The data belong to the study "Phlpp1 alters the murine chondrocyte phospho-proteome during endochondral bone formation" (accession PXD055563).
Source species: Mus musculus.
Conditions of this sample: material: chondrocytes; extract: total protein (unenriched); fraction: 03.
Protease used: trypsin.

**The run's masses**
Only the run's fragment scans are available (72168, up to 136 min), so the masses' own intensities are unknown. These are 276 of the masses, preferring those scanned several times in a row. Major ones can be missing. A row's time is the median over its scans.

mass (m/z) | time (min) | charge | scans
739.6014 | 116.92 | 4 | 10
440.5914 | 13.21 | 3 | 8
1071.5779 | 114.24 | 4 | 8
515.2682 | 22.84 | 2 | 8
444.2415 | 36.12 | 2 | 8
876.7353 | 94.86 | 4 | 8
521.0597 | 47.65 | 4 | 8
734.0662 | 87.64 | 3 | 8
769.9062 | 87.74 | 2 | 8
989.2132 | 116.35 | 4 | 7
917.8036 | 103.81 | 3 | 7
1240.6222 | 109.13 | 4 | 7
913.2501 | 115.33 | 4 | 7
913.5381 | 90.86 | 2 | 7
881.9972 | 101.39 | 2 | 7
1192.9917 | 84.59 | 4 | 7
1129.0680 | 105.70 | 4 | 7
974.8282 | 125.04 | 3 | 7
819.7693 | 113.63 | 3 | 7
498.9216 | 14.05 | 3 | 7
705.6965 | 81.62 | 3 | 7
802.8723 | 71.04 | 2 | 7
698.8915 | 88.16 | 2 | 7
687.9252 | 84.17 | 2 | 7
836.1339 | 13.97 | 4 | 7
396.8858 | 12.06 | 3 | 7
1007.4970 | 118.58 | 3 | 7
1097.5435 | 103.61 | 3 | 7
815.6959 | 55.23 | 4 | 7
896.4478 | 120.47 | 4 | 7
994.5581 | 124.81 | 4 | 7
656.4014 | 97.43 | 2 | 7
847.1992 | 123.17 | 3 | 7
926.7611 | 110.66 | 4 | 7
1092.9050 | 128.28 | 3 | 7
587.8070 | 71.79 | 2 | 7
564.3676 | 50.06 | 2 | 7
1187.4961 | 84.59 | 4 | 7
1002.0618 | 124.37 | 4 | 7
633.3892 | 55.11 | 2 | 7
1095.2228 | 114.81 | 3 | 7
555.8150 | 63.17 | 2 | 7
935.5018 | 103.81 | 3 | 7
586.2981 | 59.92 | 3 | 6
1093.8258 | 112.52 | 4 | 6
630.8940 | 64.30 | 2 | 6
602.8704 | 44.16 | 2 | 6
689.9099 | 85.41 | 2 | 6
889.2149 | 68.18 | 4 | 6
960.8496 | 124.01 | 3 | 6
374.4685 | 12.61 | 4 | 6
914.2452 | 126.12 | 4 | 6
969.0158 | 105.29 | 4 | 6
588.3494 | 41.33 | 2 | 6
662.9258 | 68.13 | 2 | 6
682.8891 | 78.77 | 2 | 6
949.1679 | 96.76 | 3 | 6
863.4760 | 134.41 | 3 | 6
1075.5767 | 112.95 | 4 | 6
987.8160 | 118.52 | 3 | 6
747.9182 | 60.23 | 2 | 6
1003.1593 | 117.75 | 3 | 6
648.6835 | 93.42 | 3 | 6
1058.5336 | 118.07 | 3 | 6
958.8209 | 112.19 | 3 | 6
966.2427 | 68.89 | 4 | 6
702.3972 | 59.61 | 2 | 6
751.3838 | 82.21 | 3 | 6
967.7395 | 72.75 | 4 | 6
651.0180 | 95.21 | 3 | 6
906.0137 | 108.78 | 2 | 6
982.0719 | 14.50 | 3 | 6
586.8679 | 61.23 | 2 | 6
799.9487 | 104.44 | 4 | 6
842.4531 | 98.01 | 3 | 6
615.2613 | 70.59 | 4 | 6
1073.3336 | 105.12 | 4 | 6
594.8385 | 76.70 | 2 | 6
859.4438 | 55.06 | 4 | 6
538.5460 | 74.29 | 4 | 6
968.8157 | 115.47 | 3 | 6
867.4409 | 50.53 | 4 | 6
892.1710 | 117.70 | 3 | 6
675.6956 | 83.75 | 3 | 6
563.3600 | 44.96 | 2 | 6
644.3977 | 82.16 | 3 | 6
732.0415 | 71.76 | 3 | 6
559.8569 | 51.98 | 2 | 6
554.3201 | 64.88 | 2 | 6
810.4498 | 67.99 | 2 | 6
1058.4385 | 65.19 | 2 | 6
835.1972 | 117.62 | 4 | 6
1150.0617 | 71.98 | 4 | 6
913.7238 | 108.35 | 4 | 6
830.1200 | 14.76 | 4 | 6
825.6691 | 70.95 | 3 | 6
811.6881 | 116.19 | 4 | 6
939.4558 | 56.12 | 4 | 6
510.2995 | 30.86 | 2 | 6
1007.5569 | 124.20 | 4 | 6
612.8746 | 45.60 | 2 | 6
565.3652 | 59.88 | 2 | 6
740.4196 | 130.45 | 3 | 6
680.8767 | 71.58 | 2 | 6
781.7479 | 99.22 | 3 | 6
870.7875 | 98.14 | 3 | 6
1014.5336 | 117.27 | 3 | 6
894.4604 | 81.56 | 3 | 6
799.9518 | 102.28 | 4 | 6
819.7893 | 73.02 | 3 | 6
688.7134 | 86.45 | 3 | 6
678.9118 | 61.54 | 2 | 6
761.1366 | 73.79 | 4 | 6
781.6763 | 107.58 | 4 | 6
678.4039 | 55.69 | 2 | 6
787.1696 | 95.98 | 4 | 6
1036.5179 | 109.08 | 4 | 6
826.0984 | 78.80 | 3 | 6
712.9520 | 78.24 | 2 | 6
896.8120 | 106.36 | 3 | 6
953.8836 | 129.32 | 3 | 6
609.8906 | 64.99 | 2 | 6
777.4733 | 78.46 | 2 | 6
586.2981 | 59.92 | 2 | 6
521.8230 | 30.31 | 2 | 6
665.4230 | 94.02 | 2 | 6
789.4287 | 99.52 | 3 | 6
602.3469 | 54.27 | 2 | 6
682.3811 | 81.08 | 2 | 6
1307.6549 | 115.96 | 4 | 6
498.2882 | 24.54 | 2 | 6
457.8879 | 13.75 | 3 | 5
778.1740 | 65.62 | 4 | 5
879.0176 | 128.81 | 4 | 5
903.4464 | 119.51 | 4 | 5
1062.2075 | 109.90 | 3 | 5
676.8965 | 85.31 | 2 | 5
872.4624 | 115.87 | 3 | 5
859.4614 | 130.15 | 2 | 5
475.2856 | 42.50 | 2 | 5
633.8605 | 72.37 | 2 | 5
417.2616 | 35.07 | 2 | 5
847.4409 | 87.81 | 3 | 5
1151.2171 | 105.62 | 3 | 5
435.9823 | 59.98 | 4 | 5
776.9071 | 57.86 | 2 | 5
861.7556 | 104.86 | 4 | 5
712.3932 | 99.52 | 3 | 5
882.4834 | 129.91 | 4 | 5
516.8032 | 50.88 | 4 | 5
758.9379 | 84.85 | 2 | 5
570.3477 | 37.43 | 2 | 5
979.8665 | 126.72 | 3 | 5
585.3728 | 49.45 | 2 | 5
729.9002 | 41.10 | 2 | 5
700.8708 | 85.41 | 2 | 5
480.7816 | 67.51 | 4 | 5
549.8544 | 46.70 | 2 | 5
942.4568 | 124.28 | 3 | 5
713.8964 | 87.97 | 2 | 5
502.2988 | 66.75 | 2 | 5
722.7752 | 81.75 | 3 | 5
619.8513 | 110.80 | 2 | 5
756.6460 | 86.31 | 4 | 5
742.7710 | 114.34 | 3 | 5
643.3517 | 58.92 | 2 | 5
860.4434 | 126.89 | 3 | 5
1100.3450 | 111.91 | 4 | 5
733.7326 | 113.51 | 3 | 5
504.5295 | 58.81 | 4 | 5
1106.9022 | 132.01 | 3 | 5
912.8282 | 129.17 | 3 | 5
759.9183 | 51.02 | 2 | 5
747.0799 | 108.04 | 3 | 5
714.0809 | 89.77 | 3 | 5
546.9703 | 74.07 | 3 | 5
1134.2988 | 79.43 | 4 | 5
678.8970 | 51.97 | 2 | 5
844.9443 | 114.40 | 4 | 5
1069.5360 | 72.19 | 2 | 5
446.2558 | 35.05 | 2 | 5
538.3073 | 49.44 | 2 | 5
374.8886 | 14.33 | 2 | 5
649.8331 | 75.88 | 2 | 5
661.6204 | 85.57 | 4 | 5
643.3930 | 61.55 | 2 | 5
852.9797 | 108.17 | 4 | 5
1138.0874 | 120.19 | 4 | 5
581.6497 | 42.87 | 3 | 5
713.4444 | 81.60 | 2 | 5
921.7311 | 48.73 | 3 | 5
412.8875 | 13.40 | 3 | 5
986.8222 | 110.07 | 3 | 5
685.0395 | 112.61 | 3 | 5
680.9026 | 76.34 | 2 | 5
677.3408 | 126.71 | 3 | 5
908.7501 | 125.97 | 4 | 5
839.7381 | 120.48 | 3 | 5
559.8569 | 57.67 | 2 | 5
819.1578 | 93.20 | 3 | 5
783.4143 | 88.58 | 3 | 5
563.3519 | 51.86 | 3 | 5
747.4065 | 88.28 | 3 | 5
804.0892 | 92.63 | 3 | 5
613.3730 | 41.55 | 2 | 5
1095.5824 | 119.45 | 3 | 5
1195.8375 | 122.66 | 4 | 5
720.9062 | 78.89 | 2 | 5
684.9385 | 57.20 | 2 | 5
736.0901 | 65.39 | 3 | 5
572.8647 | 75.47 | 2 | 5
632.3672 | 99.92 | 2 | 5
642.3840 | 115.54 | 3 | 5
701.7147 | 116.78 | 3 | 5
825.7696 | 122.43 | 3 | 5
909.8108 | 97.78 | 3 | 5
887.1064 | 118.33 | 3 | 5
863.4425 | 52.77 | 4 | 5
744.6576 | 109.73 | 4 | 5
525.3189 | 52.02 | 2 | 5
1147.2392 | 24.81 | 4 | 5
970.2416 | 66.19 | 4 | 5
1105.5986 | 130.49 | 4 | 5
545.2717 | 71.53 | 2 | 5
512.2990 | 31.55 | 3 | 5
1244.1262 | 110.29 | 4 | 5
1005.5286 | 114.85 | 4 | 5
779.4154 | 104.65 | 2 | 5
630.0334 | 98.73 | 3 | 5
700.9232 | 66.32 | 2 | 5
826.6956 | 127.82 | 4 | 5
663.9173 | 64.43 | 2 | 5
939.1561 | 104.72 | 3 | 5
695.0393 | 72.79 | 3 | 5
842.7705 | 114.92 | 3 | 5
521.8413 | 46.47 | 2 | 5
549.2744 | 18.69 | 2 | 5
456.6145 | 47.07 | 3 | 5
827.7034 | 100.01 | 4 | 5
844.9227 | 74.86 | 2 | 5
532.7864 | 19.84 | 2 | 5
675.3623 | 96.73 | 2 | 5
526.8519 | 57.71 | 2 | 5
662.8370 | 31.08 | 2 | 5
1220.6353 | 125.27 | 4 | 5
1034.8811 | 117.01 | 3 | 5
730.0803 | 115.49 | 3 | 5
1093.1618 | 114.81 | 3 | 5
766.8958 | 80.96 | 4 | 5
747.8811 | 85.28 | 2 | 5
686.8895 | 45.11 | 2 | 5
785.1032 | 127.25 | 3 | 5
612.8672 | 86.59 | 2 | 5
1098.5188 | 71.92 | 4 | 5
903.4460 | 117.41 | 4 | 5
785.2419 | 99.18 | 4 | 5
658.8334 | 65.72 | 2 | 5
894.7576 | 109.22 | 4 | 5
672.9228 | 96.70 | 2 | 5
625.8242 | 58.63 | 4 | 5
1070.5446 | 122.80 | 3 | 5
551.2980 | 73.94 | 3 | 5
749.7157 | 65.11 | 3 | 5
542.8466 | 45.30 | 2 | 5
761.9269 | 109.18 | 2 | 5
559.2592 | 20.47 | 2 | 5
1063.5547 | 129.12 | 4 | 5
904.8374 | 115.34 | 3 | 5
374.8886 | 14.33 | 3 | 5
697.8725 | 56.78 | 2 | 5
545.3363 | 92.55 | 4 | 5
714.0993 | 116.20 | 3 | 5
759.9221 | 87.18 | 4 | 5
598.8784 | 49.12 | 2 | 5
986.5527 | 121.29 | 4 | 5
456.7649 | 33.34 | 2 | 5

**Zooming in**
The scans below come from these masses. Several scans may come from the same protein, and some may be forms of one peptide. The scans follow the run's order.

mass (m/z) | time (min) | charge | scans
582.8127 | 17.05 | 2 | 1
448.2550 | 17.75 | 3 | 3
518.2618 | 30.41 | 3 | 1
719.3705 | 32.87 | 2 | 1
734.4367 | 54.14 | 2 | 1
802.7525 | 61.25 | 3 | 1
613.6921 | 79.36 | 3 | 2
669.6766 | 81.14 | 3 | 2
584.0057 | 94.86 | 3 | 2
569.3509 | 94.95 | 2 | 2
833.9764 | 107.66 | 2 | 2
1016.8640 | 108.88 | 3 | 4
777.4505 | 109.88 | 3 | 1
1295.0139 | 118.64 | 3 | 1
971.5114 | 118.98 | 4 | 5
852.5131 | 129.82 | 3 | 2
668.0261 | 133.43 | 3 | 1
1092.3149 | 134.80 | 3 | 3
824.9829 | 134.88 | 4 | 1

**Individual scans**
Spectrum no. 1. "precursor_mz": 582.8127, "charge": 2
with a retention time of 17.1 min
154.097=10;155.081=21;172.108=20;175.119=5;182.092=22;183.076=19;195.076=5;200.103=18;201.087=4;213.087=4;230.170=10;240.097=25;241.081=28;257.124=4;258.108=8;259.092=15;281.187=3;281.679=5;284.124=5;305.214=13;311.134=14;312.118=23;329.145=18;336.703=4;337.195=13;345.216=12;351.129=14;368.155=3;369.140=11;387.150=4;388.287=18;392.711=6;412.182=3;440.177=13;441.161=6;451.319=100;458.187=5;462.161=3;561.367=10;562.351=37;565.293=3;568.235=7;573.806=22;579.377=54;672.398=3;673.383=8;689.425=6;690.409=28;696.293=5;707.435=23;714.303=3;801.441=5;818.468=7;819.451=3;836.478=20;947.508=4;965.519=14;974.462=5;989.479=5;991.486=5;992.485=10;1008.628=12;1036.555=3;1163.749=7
Peaks accounted for: 451.319 [y_1+], 579.377 [y_2+], 562.351 [y_2-NH3+], 690.409 [y_3-NH3+], 241.081 [int EE-H2O], 240.097 [int EQ-H2O], 707.435 [y_3+], 312.118 [b_3-NH3+], 573.806 [p-H2O++], 182.092 [b_2-H2O+], 836.478 [y_4+], 172.108 [a_2+], 183.076 [b_2-NH3+], 329.145 [b_3+], 200.103 [b_2+], 259.092 [int EE], 965.519 [y_5+], 311.134 [b_3-H2O+], 305.214 [tag ion], 440.177 [b_4-H2O+], 369.140 [int EEQ-H2O], 561.367 [y_2-H2O+], 258.108 [int EQ], 818.468 [y_4-H2O+], 568.235 [b_5-H2O+], 689.425 [y_3-H2O+], 441.161 [b_4-NH3+], 458.187 [b_4+], 696.293 [b_6-H2O+], 201.087 [int AE], 387.150 [int EEQ], 257.124 [int QQ], 947.508 [y_5-H2O+], 1036.555 [y_6+], 819.451 [y_4-NH3+], 714.303 [b_6+]
Best hit: QAEEQQK(tmtpro)
ID confidence: 99%
Protein: Tyrosine-protein phosphatase non-receptor type 23 (Ptpn23, Q6PB44) (or a close relative)

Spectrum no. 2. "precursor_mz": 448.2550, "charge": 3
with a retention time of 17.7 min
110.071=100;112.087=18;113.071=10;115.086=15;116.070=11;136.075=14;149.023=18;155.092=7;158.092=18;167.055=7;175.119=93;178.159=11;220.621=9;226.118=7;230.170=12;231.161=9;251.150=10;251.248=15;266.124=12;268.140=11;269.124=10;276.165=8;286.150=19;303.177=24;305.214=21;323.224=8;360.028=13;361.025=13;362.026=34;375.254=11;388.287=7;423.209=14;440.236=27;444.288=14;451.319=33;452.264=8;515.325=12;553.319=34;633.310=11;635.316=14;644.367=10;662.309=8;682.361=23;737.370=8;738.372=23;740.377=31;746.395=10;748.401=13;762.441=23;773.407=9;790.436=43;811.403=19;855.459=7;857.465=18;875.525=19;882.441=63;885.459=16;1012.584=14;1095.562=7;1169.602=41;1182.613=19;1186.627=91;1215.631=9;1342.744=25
Peaks accounted for: 110.071 [imm(H)], 175.119 [y_1+], 882.441 [y_7+], 790.436 [b_4+], 553.319 [y_4+], 440.236 [y_3+], 1342.744 [p+], 303.177 [y_2+], 682.361 [y_5+], 762.441 [a_4+], 305.214 [tag ion], 811.403 [y_6+], 286.150 [y_2-NH3+], 158.092 [y_1-NH3+], 112.087 [imm(R-NH3)], 423.209 [y_3-NH3+], 266.124 [int HQ], 515.325 [b_2-NH3+], 644.367 [b_3-NH3+], 251.150 [int LH], 231.161 [b_1++], 773.407 [b_4-NH3+], 220.621 [y_3++], 452.264 [b_5++]
Best hit: (tmtpro)-RAEELHQR
ID confidence: 99%
Protein: Tubulin-specific chaperone C (Tbcc, Q8VCN9)

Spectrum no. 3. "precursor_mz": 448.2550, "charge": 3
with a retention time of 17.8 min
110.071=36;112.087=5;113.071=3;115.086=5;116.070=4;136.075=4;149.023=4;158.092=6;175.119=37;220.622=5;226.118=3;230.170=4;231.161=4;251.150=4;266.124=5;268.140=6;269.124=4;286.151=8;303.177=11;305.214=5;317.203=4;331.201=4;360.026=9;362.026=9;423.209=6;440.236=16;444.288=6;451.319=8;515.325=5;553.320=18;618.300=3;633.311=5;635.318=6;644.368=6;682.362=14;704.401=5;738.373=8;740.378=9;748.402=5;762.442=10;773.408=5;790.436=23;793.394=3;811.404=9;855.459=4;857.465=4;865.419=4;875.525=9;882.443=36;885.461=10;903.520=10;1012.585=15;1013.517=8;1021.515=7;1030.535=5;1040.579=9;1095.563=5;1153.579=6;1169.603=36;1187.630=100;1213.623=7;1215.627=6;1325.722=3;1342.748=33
Same precursor as scan 2 and at about the same time. Recurring here: that scan's y_1+, y_2+, y_3+, y_3++, y_4+, y_5+, y_6+ and y_7+.
Peaks accounted for: 175.119 [y_1+], 882.443 [y_7+], 110.071 [imm(H)], 1342.748 [p+], 790.436 [b_4+], 553.320 [y_4+], 440.236 [y_3+], 1012.585 [a_6+], 682.362 [y_5+], 303.177 [y_2+], 903.520 [b_5+], 762.442 [a_4+], 1040.579 [b_6+], 875.525 [a_5+], 811.404 [y_6+], 286.151 [y_2-NH3+], 158.092 [y_1-NH3+], 423.209 [y_3-NH3+], 644.368 [b_3-NH3+], 305.214 [tag ion], 773.408 [b_4-NH3+], 515.325 [b_2-NH3+], 112.087 [imm(R-NH3)], 220.622 [y_3++], 266.124 [int HQ], 231.161 [b_1++], 331.201 [b_3++], 251.150 [int LH], 865.419 [y_7-NH3+], 793.394 [y_6-H2O+]
Best hit: (tmtpro)-RAEELHQR
ID confidence: 99%
Protein: Tubulin-specific chaperone C (Tbcc, Q8VCN9)

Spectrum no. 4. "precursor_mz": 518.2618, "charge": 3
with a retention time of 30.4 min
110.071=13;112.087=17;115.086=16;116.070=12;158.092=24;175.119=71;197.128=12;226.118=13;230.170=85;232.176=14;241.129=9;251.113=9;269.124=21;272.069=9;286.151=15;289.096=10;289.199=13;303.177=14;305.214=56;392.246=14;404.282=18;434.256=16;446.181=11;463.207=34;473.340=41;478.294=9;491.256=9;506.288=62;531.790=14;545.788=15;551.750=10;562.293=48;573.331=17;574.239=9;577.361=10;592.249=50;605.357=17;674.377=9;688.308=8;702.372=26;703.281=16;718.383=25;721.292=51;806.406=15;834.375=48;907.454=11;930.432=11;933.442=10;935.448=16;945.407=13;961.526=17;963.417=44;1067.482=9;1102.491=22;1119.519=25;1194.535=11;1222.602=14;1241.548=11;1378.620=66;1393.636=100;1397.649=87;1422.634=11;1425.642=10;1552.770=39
Peaks accounted for: 175.119 [y_1+], 305.214 [tag ion], 721.292 [y_5+], 592.249 [y_4+], 834.375 [y_6+], 963.417 [y_7+], 1552.770 [p+], 463.207 [y_3+], 702.372 [b_3-NH3+], 1119.519 [y_8+], 158.092 [y_1-NH3+], 1102.491 [y_8-NH3+], 112.087 [imm(R-NH3)], 961.526 [b_5+], 573.331 [b_2-NH3+], 703.281 [y_5-H2O+], 434.256 [b_1+], 545.788 [b_6++], 286.151 [y_2-NH3+], 303.177 [y_2+], 945.407 [y_7-H2O+], 446.181 [y_3-NH3+], 551.750 [y_8-NH3++], 574.239 [y_4-H2O+]
Best hit: (tmtpro)-ERELEEC(cam)QR
ID confidence: 99%
Protein: E3 ubiquitin-protein ligase CHIP (Stub1, Q9WUD1)

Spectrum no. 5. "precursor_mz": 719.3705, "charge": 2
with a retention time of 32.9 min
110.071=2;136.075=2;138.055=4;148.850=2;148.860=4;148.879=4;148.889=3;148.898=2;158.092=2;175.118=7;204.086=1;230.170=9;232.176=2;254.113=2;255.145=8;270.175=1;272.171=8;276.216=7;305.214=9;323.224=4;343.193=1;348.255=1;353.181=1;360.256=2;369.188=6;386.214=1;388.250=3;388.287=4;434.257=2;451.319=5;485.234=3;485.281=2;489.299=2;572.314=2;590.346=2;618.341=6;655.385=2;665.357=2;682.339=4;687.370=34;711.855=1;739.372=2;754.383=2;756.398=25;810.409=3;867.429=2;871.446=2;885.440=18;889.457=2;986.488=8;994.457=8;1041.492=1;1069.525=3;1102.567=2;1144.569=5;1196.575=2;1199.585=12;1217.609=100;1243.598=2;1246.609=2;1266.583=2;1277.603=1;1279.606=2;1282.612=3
Peaks accounted for: 687.370 [p-CH4SO++], 756.398 [y_7+], 885.440 [y_8+], 305.214 [tag ion], 986.488 [y_9+], 272.171 [y_2+], 255.145 [y_2-NH3+], 175.118 [y_1+], 369.188 [y_3-NH3+], 618.341 [b_3-CH4SO+], 682.339 [b_3+], 485.234 [y_9-NH3++], 158.092 [y_1-NH3+], 485.281 [y_4+], 572.314 [y_5+], 489.299 [b_2-CH4SO+], 889.457 [b_6-CH4SO+], 1102.567 [b_8-CH4SO+], 739.372 [y_7-NH3+], 867.429 [y_8-H2O+], 386.214 [y_3+]
Best hit: (tmtpro)-M(ox)TEPSSVNPR
ID confidence: 99%
Protein: KN motif and ankyrin repeat domain-containing protein 2 (Kank2, Q8BX02)

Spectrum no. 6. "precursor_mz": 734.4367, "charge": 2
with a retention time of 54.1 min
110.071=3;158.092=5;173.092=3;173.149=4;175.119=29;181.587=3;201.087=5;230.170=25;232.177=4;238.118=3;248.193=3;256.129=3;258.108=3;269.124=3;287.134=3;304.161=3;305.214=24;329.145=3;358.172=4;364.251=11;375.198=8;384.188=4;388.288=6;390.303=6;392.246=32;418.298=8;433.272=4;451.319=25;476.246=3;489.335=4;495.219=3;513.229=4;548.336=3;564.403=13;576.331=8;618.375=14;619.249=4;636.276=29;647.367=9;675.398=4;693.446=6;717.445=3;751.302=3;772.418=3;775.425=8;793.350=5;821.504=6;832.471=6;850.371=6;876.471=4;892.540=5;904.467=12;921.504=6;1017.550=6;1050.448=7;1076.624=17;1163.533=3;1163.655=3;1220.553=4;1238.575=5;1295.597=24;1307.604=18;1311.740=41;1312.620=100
Peaks accounted for: 392.246 [b_1+], 451.319 [y_1+], 305.214 [tag ion], 1076.624 [y_7+], 564.403 [y_2+], 904.467 [b_6+], 364.251 [a_1+], 647.367 [b_4+], 576.331 [b_3+], 775.425 [b_5+], 693.446 [y_3+], 821.504 [y_4+], 1017.550 [b_7+], 892.540 [y_5+], 876.471 [a_6+], 384.188 [int PSAQ], 513.229 [int PSAQE], 238.118 [int PSA-H2O], 256.129 [int PSA], 329.145 [int AQE], 287.134 [int SAQ], 269.124 [int SAQ-H2O], 548.336 [a_3+]
Best hit: (tmtpro)-SPSAQELK(tmtpro)
ID confidence: 99%
Protein: E3 ubiquitin-protein ligase CHIP (Stub1, Q9WUD1)

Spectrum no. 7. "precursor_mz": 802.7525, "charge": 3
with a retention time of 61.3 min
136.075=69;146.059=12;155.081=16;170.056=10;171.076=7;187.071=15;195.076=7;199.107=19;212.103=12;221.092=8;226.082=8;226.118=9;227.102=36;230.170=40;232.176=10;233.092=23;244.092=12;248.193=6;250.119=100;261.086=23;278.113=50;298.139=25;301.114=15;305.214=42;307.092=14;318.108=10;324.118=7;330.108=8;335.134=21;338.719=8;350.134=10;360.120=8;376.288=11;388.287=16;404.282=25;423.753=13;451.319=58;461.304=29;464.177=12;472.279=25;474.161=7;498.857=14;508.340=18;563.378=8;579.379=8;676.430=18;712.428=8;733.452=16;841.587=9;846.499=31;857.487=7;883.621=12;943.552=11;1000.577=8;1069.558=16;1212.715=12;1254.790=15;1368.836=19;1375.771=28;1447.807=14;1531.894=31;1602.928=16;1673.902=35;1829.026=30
Peaks accounted for: 250.119 [a_2+], 136.075 [imm(Y)], 451.319 [y_1+], 278.113 [b_2+], 305.214 [tag ion], 227.102 [int PE], 1531.894 [y_7+], 1829.026 [y_10+], 298.139 [int PEA], 261.086 [b_2-NH3+], 335.134 [b_3+], 1368.836 [y_6+], 199.107 [int PE-CO], 1602.928 [y_8+], 1254.790 [y_5+], 301.114 [int GEN], 187.071 [int GE], 498.857 [y_3++], 883.621 [y_2+], 212.103 [int NP], 464.177 [b_4+], 244.092 [int EN], 318.108 [b_3-NH3+], 350.134 [int YGE], 563.378 [y_4++], 226.082 [int EN-H2O], 221.092 [int YG], 857.487 [y_9-H2O++]
Best hit: NYGENPEAYNEELK(tmtpro)K(tmtpro)
ID confidence: 99%
Protein: Tyrosine-protein phosphatase non-receptor type 23 (Ptpn23, Q6PB44)

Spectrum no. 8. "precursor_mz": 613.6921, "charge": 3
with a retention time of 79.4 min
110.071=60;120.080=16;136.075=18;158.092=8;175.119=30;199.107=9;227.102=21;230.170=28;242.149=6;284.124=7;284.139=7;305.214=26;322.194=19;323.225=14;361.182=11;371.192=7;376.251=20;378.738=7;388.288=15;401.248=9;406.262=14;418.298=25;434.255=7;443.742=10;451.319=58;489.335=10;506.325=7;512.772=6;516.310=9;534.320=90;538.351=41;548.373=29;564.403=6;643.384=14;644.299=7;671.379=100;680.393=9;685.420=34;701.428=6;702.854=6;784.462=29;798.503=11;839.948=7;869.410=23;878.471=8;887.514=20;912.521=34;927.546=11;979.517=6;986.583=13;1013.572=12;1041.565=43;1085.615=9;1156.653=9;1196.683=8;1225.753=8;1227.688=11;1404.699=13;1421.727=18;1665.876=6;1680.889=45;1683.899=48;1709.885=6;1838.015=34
Peaks accounted for: 671.379 [b_3+], 534.320 [b_2+], 110.071 [imm(H)], 451.319 [y_1+], 1041.565 [b_6+], 538.351 [y_2+], 685.420 [y_3+], 912.521 [b_5+], 784.462 [b_4+], 305.214 [tag ion], 120.080 [imm(F)], 406.262 [b_1+], 643.384 [a_3+], 1013.572 [a_6+], 798.503 [y_4+], 927.546 [y_5+], 516.310 [b_2-H2O+], 506.325 [a_2+], 371.192 [int LQE], 242.149 [int LQ], 512.772 [b_6-NH3++]
Best hit: (tmtpro)-TQHLQELFSK(tmtpro)
ID confidence: 99%
Protein: Probable ATP-dependent RNA helicase DDX20 (Ddx20, Q9JJY4)

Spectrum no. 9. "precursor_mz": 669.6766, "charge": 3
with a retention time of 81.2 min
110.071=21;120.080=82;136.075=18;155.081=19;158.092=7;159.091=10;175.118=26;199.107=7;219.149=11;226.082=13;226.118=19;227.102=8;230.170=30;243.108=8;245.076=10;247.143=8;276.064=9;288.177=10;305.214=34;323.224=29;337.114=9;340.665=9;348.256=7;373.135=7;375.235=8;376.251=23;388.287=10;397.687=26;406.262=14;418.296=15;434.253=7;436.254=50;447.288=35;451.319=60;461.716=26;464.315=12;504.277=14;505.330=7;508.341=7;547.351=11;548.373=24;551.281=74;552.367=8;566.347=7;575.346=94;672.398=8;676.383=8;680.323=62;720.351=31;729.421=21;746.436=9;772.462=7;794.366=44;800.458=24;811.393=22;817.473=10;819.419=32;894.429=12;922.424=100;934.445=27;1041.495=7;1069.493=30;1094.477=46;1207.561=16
Peaks accounted for: 575.346 [b_3+], 1094.477 [y_9+], 447.288 [b_2+], 305.214 [tag ion], 819.419 [y_7+], 720.351 [y_6+], 934.445 [y_8+], 175.118 [y_1+], 800.458 [b_6+], 376.251 [b_1+], 729.421 [b_5+], 226.118 [int PGA], 1207.561 [y_10+], 504.277 [y_4+], 547.351 [a_3+], 375.235 [y_3+], 672.398 [b_4+], 348.256 [a_1+], 772.462 [a_6+], 158.092 [y_1-NH3+]
Best hit: (tmtpro)-AAQPGALC(cam)DVSEELSR
ID confidence: 99%
Protein: Alpha-taxilin (Txlna, Q6PAM1)

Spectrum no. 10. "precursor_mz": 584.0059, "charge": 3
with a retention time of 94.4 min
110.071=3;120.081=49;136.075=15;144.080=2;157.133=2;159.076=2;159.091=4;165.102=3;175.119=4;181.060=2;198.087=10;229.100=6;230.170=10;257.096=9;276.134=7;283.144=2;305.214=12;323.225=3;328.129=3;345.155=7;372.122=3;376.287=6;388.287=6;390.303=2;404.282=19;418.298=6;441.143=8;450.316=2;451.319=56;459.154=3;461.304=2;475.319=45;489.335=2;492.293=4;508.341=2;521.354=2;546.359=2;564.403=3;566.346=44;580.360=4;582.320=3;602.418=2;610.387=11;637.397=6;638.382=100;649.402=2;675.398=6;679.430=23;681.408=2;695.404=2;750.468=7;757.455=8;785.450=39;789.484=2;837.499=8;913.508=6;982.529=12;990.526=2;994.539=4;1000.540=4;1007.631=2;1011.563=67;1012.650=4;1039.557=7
Peaks accounted for: 638.382 [b_3+], 451.319 [y_1+], 120.081 [imm(F)], 475.319 [b_2+], 566.346 [y_2+], 785.450 [b_4+], 679.430 [y_3+], 404.282 [b_1+], 136.075 [imm(Y)], 982.529 [b_6-H2O+], 305.214 [tag ion], 610.387 [a_3+], 837.499 [y_5+], 757.455 [a_4+], 750.468 [y_4+], 276.134 [int FQ], 376.287 [a_1+], 913.508 [b_5+], 1000.540 [b_6+], 159.076 [int SA]
Best hit: (tmtpro)-VAYFQSALDK(tmtpro)
ID confidence: 99%
Protein: Tyrosine-protein phosphatase non-receptor type 23 (Ptpn23, Q6PB44)

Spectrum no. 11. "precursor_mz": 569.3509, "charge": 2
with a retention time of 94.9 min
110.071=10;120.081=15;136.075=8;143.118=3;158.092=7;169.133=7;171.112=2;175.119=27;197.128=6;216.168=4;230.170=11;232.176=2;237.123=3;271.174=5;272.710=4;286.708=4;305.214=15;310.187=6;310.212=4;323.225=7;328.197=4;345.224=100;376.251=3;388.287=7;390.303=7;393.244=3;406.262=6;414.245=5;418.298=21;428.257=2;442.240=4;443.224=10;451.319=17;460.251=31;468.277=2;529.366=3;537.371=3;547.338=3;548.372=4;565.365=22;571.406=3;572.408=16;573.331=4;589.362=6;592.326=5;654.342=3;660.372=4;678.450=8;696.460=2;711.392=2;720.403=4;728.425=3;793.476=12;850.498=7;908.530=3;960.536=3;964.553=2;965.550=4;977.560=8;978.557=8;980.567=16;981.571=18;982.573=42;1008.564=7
Peaks accounted for: 345.224 [y_3+], 460.251 [y_4+], 175.119 [y_1+], 565.365 [b_2+], 418.298 [b_1+], 305.214 [tag ion], 120.081 [imm(F)], 793.476 [b_4+], 443.224 [y_4-NH3+], 678.450 [b_3+], 158.092 [y_1-NH3+], 390.303 [a_1+], 850.498 [b_5+], 271.174 [y_2-NH3+], 328.197 [y_3-NH3+], 573.331 [y_5+], 720.403 [y_6+], 442.240 [y_4-H2O+], 143.118 [int GL-CO], 537.371 [a_2+], 171.112 [int GL]
Best hit: (tmtpro)-LFIN(deam)GLR
ID confidence: 99%
Protein: UDP-glucose:glycoprotein glucosyltransferase 1 (Uggt2, E9Q4X2)

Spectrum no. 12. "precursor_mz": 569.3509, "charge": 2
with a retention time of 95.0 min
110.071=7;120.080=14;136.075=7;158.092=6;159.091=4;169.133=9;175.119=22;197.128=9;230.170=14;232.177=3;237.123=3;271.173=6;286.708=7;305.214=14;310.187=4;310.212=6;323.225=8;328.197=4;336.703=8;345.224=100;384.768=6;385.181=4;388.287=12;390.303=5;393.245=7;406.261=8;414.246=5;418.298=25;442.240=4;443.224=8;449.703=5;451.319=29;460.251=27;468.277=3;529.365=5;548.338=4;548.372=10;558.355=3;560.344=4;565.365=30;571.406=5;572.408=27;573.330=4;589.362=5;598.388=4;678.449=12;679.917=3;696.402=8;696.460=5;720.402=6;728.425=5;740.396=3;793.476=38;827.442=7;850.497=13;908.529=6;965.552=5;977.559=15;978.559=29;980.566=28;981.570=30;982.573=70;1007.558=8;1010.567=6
The same precursor as scan 11 and at about the same time. Recurring here: that scan's b_3+, b_4+, b_5+, y_1+, y_3+, y_4+, y_5+ and y_6+.
Peaks accounted for: 345.224 [y_3+], 793.476 [b_4+], 565.365 [b_2+], 460.251 [y_4+], 418.298 [b_1+], 175.119 [y_1+], 305.214 [tag ion], 120.080 [imm(F)], 850.497 [b_5+], 678.449 [b_3+], 443.224 [y_4-NH3+], 720.402 [y_6+], 158.092 [y_1-NH3+], 271.173 [y_2-NH3+], 390.303 [a_1+], 442.240 [y_4-H2O+], 573.330 [y_5+], 328.197 [y_3-NH3+], 560.344 [p-H2O++]
Best hit: (tmtpro)-LFIN(deam)GLR
ID confidence: 99%
Protein: UDP-glucose:glycoprotein glucosyltransferase 1 (Uggt2, E9Q4X2)

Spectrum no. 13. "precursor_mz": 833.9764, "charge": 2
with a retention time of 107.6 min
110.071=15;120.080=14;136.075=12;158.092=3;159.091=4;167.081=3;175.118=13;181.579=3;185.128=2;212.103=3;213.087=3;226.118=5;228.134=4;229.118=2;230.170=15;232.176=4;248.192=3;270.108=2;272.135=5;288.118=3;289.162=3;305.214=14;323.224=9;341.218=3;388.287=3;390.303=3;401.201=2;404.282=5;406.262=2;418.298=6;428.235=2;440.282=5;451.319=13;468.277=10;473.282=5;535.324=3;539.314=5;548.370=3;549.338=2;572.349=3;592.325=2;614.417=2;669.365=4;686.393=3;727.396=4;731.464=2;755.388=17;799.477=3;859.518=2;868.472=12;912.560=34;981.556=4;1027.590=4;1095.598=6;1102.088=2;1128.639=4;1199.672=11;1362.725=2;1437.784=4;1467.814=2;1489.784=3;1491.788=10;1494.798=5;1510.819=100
Peaks accounted for: 912.560 [y_8+], 755.388 [b_4+], 305.214 [tag ion], 175.118 [y_1+], 868.472 [b_5+], 136.075 [imm(Y)], 1199.672 [y_11+], 468.277 [b_1+], 1095.598 [b_7+], 440.282 [a_1+], 272.135 [y_2-NH3+], 473.282 [y_4+], 539.314 [b_2+], 1027.590 [y_9+], 1128.639 [y_10+], 727.396 [a_4+], 669.365 [y_6-NH3+], 981.556 [b_6+], 341.218 [int LLN], 288.118 [int ATD], 686.393 [y_6+], 289.162 [y_2+], 572.349 [y_5+], 799.477 [y_7+], 158.092 [y_1-NH3+], 270.108 [int ATD-H2O], 401.201 [int ATDL]
Best hit: (tmtpro)-YATDLLNVALNR
ID confidence: 99%
Protein: 3-keto-steroid reductase/17-beta-hydroxysteroid dehydrogenase 7 (Hsd17b7, O88736)

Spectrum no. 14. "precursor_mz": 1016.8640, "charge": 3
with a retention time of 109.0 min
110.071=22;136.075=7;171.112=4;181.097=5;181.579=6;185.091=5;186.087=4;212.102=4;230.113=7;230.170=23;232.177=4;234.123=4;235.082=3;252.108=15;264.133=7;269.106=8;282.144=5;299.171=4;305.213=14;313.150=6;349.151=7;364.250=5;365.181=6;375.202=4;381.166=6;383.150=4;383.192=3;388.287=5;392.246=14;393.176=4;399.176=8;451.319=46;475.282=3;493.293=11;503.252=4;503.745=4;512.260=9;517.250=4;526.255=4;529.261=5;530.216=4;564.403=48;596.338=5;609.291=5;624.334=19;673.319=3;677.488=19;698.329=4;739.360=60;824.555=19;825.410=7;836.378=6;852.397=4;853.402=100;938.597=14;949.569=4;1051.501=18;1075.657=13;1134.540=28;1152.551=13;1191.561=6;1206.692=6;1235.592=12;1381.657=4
Peaks accounted for: 853.402 [b_5+], 739.360 [b_4+], 564.403 [y_2+], 451.319 [y_1+], 1134.540 [b_8-H2O+], 110.071 [imm(H)], 677.488 [y_3+], 624.334 [b_3+], 824.555 [y_4+], 1051.501 [b_7+], 252.108 [int HN], 938.597 [y_5+], 305.213 [tag ion], 392.246 [b_1+], 1075.657 [y_6+], 1152.551 [b_8+], 1235.592 [b_9-H2O+], 493.293 [b_2+], 512.260 [int HNFI], 399.176 [int HNF], 269.106 [int MH], 349.151 [int YAN], 825.410 [a_5+], 230.113 [int TQ], 136.075 [imm(Y)], 1206.692 [y_7+], 836.378 [b_5-NH3+], 313.150 [int NPT], 596.338 [a_3+], 529.261 [int PTTTQ], 364.250 [a_1+], 299.171 [int ANL], 186.087 [int AN], 375.202 [int NFI], 212.102 [int NP], 1381.657 [b_10+], 530.216 [int MHNF], 393.176 [int TQY], 383.150 [int MHN], 475.282 [b_2-H2O+]
Best hit: (tmtpro)-STMDNPTTTQYANLMHNFILK(tmtpro)
ID confidence: 99%
Protein: Dynein light chain roadblock-type 1 (Dynlrb1, P62627)

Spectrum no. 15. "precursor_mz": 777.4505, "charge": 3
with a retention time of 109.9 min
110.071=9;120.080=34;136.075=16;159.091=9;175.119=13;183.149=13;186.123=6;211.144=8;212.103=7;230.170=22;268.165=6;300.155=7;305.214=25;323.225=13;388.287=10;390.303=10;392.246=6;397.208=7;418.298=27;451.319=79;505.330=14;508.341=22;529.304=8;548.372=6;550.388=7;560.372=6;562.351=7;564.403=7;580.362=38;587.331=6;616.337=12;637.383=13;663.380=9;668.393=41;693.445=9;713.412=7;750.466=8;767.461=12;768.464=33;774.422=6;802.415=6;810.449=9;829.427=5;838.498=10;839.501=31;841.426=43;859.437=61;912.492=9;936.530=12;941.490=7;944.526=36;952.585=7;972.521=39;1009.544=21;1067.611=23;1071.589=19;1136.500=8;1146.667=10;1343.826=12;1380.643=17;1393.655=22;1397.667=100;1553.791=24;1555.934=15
Peaks accounted for: 451.319 [y_1+], 859.437 [b_5+], 841.426 [b_5-H2O+], 972.521 [b_6+], 944.526 [a_6+], 305.214 [tag ion], 508.341 [y_2+], 1071.589 [b_7+], 637.383 [y_3+], 936.530 [y_6+], 616.337 [b_3+], 1146.667 [y_8+], 110.071 [imm(H)], 159.091 [imm(W)], 750.466 [y_4+], 529.304 [b_2+], 300.155 [int LGE], 397.208 [int PLGE], 268.165 [int PLG], 392.246 [b_1+], 802.415 [b_4+], 774.422 [a_4+]
Best hit: (tmtpro)-SHSWGIVLPLGELEGK(tmtpro)
ID confidence: 99%
Protein: Macrophage colony-stimulating factor 1 (Csf1, P07141)

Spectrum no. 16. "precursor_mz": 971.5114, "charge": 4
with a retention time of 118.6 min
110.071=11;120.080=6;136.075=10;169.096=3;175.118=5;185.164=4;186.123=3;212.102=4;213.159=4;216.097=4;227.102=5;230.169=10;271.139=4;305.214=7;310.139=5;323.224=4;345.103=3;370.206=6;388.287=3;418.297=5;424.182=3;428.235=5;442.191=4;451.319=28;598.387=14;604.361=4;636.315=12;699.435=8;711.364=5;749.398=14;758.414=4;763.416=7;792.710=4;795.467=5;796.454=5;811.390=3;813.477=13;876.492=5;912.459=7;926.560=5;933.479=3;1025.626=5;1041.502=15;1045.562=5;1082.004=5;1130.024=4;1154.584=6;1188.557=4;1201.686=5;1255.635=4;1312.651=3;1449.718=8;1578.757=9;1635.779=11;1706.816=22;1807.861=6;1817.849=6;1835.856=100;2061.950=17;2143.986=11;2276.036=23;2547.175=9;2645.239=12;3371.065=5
Peaks accounted for: 1835.856 [b_14+], 451.319 [y_1+], 1706.816 [b_13+], 2061.950 [b_16+], 1041.502 [b_6+], 749.398 [b_4+], 598.387 [y_2+], 813.477 [y_4+], 636.315 [b_3+], 1635.779 [b_12+], 110.071 [imm(H)], 136.075 [imm(Y)], 1578.757 [b_11+], 2547.175 [b_21+], 1449.718 [b_10+], 699.435 [y_3+], 305.214 [tag ion], 912.459 [b_5+], 1807.861 [a_14+], 120.080 [imm(F)], 1154.584 [b_7+], 370.206 [int VGNV], 1817.849 [b_14-H2O+], 926.560 [y_5+], 796.454 [y_4-NH3+], 795.467 [y_4-H2O+], 1025.626 [y_6+], 1082.004 [b_17++], 227.102 [int EP], 216.097 [int TN], 442.191 [int PETN], 271.139 [int NVG], 213.159 [int VI], 1188.557 [b_19++], 1255.635 [b_8+], 185.164 [int VI-CO], 1130.024 [b_18-H2O++], 1312.651 [b_9+]
Best hit: (tmtpro)-SEDIYEITGHEGAEPETNVGNVIVVLNTFK(tmtpro)
ID confidence: 99%
Protein: UDP-glucose:glycoprotein glucosyltransferase 1 (Uggt2, E9Q4X2)

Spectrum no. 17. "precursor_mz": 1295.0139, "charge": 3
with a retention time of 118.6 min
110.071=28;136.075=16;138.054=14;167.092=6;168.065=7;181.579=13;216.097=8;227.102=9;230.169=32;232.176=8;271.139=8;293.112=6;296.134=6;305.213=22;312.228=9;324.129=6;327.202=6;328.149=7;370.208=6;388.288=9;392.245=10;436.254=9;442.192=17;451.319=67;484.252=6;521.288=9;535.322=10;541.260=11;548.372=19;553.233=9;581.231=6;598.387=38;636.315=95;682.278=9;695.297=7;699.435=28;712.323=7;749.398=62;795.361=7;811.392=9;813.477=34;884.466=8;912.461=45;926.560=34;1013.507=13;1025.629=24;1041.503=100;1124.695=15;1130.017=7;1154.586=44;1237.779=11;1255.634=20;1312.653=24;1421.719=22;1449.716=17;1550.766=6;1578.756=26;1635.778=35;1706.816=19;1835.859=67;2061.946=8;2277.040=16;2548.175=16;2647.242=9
Same neutral mass as scan 16, in a different charge state and at about the same time. The peaks in common include that scan's b_14+, b_16+, y_1+, y_2+, y_3+, y_4+, y_5+ and y_6+.
Peaks accounted for: 1041.503 [b_6+], 636.315 [b_3+], 451.319 [y_1+], 1835.859 [b_14+], 749.398 [b_4+], 912.461 [b_5+], 1154.586 [b_7+], 598.387 [y_2+], 1635.778 [b_12+], 926.560 [y_5+], 813.477 [y_4+], 110.071 [imm(H)], 699.435 [y_3+], 1578.756 [b_11+], 1025.629 [y_6+], 1312.653 [b_9+], 305.213 [tag ion], 1421.719 [a_10+], 1255.634 [b_8+], 1706.816 [b_13+], 1449.716 [b_10+], 442.192 [int PETN], 136.075 [imm(Y)], 2277.040 [b_18+], 1124.695 [y_7+], 1013.507 [a_6+], 1237.779 [y_8+], 541.260 [int PETNV], 392.245 [b_1+], 521.288 [b_2+], 227.102 [int EP], 312.228 [int VIV], 216.097 [int TN], 2061.946 [b_16+], 271.139 [int NVG], 884.466 [a_5+], 328.149 [int PET], 1130.017 [b_18-H2O++], 324.129 [int GHE], 1550.766 [a_11+], 293.112 [int YE], 296.134 [int TGH], 327.202 [int NVI], 370.208 [int VGNV]
Best hit: (tmtpro)-SEDIYEITGHEGAEPETNVGNVIVVLNTFK(tmtpro)
ID confidence: 99%
Protein: UDP-glucose:glycoprotein glucosyltransferase 1 (Uggt2, E9Q4X2)

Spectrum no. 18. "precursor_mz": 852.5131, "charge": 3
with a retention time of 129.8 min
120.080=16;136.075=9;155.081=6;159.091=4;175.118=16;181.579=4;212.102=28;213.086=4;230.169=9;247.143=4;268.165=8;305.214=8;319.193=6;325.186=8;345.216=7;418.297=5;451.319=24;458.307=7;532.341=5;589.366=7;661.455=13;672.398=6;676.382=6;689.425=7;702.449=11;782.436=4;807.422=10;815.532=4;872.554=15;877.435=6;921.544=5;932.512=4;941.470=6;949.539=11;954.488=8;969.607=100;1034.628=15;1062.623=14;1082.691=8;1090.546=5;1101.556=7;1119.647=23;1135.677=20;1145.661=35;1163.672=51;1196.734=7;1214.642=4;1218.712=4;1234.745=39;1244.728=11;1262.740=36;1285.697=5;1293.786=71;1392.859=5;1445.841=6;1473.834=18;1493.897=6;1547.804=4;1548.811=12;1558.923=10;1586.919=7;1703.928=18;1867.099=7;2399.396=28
Peaks accounted for: 969.607 [y_9+], 1293.786 [y_12+], 1163.672 [b_7+], 1234.745 [a_8+], 1262.740 [b_8+], 1145.661 [b_7-H2O+], 212.102 [int PN], 1135.677 [a_7+], 1473.834 [b_10+], 175.118 [y_1+], 1034.628 [a_6+], 872.554 [y_8+], 1062.623 [b_6+], 1244.728 [b_8-H2O+], 949.539 [b_5+], 702.449 [y_6+], 1558.923 [a_11+], 136.075 [imm(Y)], 325.186 [int PNL], 305.214 [tag ion], 1082.691 [y_10+], 268.165 [int LPG], 1196.734 [y_11+], 1867.099 [y_17+], 1586.919 [b_11+], 589.366 [y_5+], 689.425 [b_3+], 345.216 [b_3++], 1445.841 [a_10+], 155.081 [int PG], 1493.897 [y_14+], 672.398 [b_3-NH3+], 418.297 [b_1+], 1392.859 [y_13+], 921.544 [a_5+], 213.086 [int DP], 815.532 [y_7+], 932.512 [b_5-NH3+]
Best hit: (tmtpro)-LRDPYITVPNLPGILTSLIR
ID confidence: 99%
Protein: Sugar transporter SWEET1 (Slc50a1, Q9CXK4)

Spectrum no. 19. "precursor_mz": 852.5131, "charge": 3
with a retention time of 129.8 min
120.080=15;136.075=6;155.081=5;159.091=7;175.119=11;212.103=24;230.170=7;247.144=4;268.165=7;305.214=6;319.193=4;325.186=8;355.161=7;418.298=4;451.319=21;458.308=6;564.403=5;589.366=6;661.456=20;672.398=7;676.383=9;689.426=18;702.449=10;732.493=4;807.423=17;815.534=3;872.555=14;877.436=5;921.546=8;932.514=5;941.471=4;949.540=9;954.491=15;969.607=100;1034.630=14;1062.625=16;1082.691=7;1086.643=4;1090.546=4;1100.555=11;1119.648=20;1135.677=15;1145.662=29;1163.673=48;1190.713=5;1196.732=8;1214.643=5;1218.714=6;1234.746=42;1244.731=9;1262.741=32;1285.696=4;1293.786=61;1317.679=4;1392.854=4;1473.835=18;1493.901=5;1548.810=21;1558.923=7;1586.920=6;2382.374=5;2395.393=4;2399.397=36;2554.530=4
The same precursor as scan 18 and at about the same time. Recurring here: that scan's y_7+, y_8+, y_9+, y_10+, y_11+, y_12+, y_13+ and y_14+.
Peaks accounted for: 969.607 [y_9+], 1293.786 [y_12+], 1163.673 [b_7+], 1234.746 [a_8+], 1262.741 [b_8+], 1145.662 [b_7-H2O+], 212.103 [int PN], 1473.835 [b_10+], 689.426 [b_3+], 1062.625 [b_6+], 1135.677 [a_7+], 1034.630 [a_6+], 872.555 [y_8+], 175.119 [y_1+], 702.449 [y_6+], 1244.731 [b_8-H2O+], 949.540 [b_5+], 1196.732 [y_11+], 921.546 [a_5+], 325.186 [int PNL], 672.398 [b_3-NH3+], 1082.691 [y_10+], 268.165 [int LPG], 1558.923 [a_11+], 589.366 [y_5+], 1586.920 [b_11+], 136.075 [imm(Y)], 305.214 [tag ion], 155.081 [int PG], 1493.901 [y_14+], 932.514 [b_5-NH3+], 418.298 [b_1+], 1392.854 [y_13+], 815.534 [y_7+]
Best hit: (tmtpro)-LRDPYITVPNLPGILTSLIR
ID confidence: 99%
Protein: Sugar transporter SWEET1 (Slc50a1, Q9CXK4)

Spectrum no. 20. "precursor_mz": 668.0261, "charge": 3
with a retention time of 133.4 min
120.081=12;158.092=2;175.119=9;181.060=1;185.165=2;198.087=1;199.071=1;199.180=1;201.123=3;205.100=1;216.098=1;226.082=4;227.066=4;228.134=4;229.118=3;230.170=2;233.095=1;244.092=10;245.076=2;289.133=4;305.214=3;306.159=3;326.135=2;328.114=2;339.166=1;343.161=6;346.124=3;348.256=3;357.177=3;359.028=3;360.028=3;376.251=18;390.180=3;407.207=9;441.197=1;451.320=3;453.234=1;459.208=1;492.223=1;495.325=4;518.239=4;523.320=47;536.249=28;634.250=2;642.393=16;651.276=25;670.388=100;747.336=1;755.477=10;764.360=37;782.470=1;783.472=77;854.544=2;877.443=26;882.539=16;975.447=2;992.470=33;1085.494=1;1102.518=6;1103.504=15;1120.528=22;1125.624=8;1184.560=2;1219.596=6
Peaks accounted for: 670.388 [b_3+], 783.472 [b_4+], 523.320 [b_2+], 764.360 [y_6+], 992.470 [y_8+], 536.249 [y_4+], 877.443 [y_7+], 651.276 [y_5+], 1120.528 [y_9+], 376.251 [b_1+], 642.393 [a_3+], 882.539 [b_5+], 1103.504 [y_9-NH3+], 120.081 [imm(F)], 244.092 [int QD], 755.477 [a_4+], 175.119 [y_1+], 407.207 [y_3+], 1125.624 [b_7+], 1102.518 [y_9-H2O+], 1219.596 [y_10+], 343.161 [int VQD], 495.325 [a_2+], 289.133 [y_2-NH3+], 228.134 [int VQ], 518.239 [y_4-H2O+], 227.066 [int DE-H2O], 201.123 [int DI-CO], 348.256 [a_1+], 229.118 [int DI], 306.159 [y_2+], 357.177 [int QDI], 346.124 [int DET], 390.180 [y_3-NH3+], 305.214 [tag ion], 158.092 [y_1-NH3+], 634.250 [y_5-NH3+], 854.544 [a_5+], 328.114 [int DET-H2O], 975.447 [y_8-NH3+], 245.076 [int DE], 747.336 [y_6-NH3+], 459.208 [int IDET], 205.100 [int TM-CO], 216.098 [int QD-CO], 233.095 [int TM]
Best hit: (tmtpro)-AFFLVQDIIDETMR
ID confidence: 99%
Protein: Macrophage colony-stimulating factor 1 (Csf1, P07141)

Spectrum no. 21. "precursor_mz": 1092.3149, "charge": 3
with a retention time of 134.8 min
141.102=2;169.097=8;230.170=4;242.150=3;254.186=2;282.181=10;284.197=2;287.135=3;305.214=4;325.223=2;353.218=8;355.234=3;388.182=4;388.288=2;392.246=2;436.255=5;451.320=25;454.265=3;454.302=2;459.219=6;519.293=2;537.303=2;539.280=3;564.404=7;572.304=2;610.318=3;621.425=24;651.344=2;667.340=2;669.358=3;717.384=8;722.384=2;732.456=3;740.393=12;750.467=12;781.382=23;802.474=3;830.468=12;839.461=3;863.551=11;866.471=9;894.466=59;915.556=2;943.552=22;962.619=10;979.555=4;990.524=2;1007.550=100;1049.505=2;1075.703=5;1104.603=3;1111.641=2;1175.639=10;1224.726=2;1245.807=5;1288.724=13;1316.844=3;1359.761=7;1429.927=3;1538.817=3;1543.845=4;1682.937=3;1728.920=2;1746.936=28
Peaks accounted for: 1007.550 [b_7+], 894.466 [b_6+], 1746.936 [b_15+], 451.320 [y_1+], 621.425 [y_3+], 781.382 [b_5+], 943.552 [b_7-CH4SO+], 1288.724 [b_10+], 750.467 [y_4+], 830.468 [b_6-CH4SO+], 863.551 [y_5+], 1175.639 [b_9+], 282.181 [int IPA], 962.619 [y_6+], 866.471 [a_6+], 353.218 [int PAIA], 169.097 [int PA], 717.384 [b_5-CH4SO+], 1359.761 [b_11+], 564.404 [y_2+], 1245.807 [y_9+], 1075.703 [y_7+], 1543.845 [b_13-H2O+], 305.214 [tag ion], 979.555 [a_7+], 388.182 [int ATTN], 610.318 [b_3+], 732.456 [y_4-H2O+], 1682.937 [b_15-CH4SO+], 242.150 [int IAG], 1316.844 [y_10+], 539.280 [b_2+], 287.135 [int TNA], 1429.927 [y_11+], 355.234 [int AVIA], 1104.603 [b_8+], 454.265 [int PAIAT], 1224.726 [b_10-CH4SO+], 667.340 [b_4+], 1111.641 [b_9-CH4SO+], 284.197 [int AVI], 1728.920 [b_15-H2O+], 990.524 [b_7-NH3+], 392.246 [b_1+], 141.102 [int PA-CO]
Best hit: (tmtpro)-SM(ox)AGNIIPAIATTNAVIAGLIVLEGLK(tmtpro)
ID confidence: 99%
Protein: SUMO-activating enzyme subunit 2 (Uba2, Q9Z1F9)

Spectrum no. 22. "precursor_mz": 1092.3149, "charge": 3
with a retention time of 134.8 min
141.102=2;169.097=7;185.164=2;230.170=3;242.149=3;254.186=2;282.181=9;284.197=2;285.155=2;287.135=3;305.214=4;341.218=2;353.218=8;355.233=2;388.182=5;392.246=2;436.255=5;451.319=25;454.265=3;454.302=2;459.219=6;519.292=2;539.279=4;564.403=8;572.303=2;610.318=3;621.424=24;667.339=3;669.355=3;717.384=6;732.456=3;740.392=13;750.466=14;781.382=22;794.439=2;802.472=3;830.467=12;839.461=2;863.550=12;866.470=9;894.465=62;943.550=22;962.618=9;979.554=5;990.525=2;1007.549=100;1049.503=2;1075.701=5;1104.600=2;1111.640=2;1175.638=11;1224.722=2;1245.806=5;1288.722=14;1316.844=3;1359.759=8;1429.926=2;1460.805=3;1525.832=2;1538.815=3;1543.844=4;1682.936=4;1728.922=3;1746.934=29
The same precursor as scan 21 and at about the same time. The peaks in common include scan 21's y_3+, y_4+, y_5+, y_6+, y_7+, y_9+, y_10+ and y_11+.
Peaks accounted for: 1007.549 [b_7+], 894.465 [b_6+], 1746.934 [b_15+], 451.319 [y_1+], 621.424 [y_3+], 781.382 [b_5+], 943.550 [b_7-CH4SO+], 1288.722 [b_10+], 750.466 [y_4+], 830.467 [b_6-CH4SO+], 863.550 [y_5+], 1175.638 [b_9+], 866.470 [a_6+], 282.181 [int IPA], 962.618 [y_6+], 353.218 [int PAIA], 1359.759 [b_11+], 564.403 [y_2+], 169.097 [int PA], 717.384 [b_5-CH4SO+], 1245.806 [y_9+], 388.182 [int ATTN], 1075.701 [y_7+], 979.554 [a_7+], 1543.844 [b_13-H2O+], 305.214 [tag ion], 1682.936 [b_15-CH4SO+], 539.279 [b_2+], 242.149 [int IAG], 1316.844 [y_10+], 1728.922 [b_15-H2O+], 610.318 [b_3+], 1460.805 [b_12+], 454.265 [int PAIAT], 287.135 [int TNA], 732.456 [y_4-H2O+], 667.339 [b_4+], 1224.722 [b_10-CH4SO+], 1429.926 [y_11+], 284.197 [int AVI], 355.233 [int AVIA], 392.246 [b_1+], 1104.600 [b_8+], 1111.640 [b_9-CH4SO+], 141.102 [int PA-CO], 990.525 [b_7-NH3+], 341.218 [int NII], 285.155 [int GNI]
Best hit: (tmtpro)-SM(ox)AGNIIPAIATTNAVIAGLIVLEGLK(tmtpro)
ID confidence: 99%
Protein: SUMO-activating enzyme subunit 2 (Uba2, Q9Z1F9)

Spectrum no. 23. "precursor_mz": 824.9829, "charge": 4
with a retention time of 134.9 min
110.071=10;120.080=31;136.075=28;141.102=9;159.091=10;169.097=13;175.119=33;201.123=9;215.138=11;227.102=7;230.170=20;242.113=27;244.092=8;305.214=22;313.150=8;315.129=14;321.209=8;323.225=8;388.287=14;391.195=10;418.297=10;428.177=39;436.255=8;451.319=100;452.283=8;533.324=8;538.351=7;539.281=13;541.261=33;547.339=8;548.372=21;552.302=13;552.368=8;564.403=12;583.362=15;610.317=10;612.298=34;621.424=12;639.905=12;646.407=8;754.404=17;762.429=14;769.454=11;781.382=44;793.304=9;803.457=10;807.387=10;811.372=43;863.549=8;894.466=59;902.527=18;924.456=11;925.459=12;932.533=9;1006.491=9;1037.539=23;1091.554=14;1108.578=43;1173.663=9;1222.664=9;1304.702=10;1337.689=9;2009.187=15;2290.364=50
Peaks accounted for: none made
Best hit: none found

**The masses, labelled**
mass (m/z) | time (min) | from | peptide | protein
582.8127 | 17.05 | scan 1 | QAEEQQK(tmtpro) | Ptpn23 (or a close relative)
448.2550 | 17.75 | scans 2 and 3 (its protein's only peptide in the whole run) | (tmtpro)-RAEELHQR | Tbcc (rests on one peptide)
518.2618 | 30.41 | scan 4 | (tmtpro)-ERELEEC(cam)QR | Stub1
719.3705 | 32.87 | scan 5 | (tmtpro)-M(ox)TEPSSVNPR | Kank2
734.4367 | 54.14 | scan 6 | (tmtpro)-SPSAQELK(tmtpro) | Stub1
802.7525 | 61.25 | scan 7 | NYGENPEAYNEELK(tmtpro)K(tmtpro) | Ptpn23
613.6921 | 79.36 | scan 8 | (tmtpro)-TQHLQELFSK(tmtpro) | Ddx20
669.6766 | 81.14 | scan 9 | (tmtpro)-AAQPGALC(cam)DVSEELSR | Txlna
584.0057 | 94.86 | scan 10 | (tmtpro)-VAYFQSALDK(tmtpro) | Ptpn23
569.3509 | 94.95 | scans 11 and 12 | (tmtpro)-LFIN(deam)GLR | Uggt2
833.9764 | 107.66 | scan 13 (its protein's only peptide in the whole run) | (tmtpro)-YATDLLNVALNR | Hsd17b7 (rests on one peptide)
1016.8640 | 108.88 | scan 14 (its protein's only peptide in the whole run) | (tmtpro)-STMDNPTTTQYANLMHNFILK(tmtpro) | Dynlrb1 (rests on one peptide)
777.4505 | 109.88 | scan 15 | (tmtpro)-SHSWGIVLPLGELEGK(tmtpro) | Csf1
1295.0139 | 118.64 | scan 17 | (tmtpro)-SEDIYEITGHEGAEPETNVGNVIVVLNTFK(tmtpro) | Uggt2
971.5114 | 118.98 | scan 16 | (tmtpro)-SEDIYEITGHEGAEPETNVGNVIVVLNTFK(tmtpro) | Uggt2
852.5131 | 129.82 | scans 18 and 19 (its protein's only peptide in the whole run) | (tmtpro)-LRDPYITVPNLPGILTSLIR | Slc50a1 (rests on one peptide)
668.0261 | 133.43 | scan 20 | (tmtpro)-AFFLVQDIIDETMR | Csf1
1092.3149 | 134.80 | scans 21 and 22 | (tmtpro)-SM(ox)AGNIIPAIATTNAVIAGLIVLEGLK(tmtpro) | Uba2
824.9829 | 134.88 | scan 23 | not assigned | -

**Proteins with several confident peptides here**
- Scans 1, 7 and 10: 3 peptides of Tyrosine-protein phosphatase non-receptor type 23 (Ptpn23, Q6PB44). These scans cover residues 33-47, 259-265 and 270-279 of its 1692 residues. 1 of the peptides could also come from a close relative.
- Scans 4 and 6: 2 peptides of E3 ubiquitin-protein ligase CHIP (Stub1, Q9WUD1). These scans cover residues 24-31 and 175-183 of its 304 residues.
- Scans 11, 12, 16 and 17: 2 peptides of UDP-glucose:glycoprotein glucosyltransferase 1 (Uggt2, E9Q4X2). These scans cover residues 370-376 and 1139-1168 of its 1504 residues.
- Scans 15 and 20: 2 peptides of Macrophage colony-stimulating factor 1 (Csf1, P07141). These scans cover residues 85-98 and 425-440 of its 552 residues.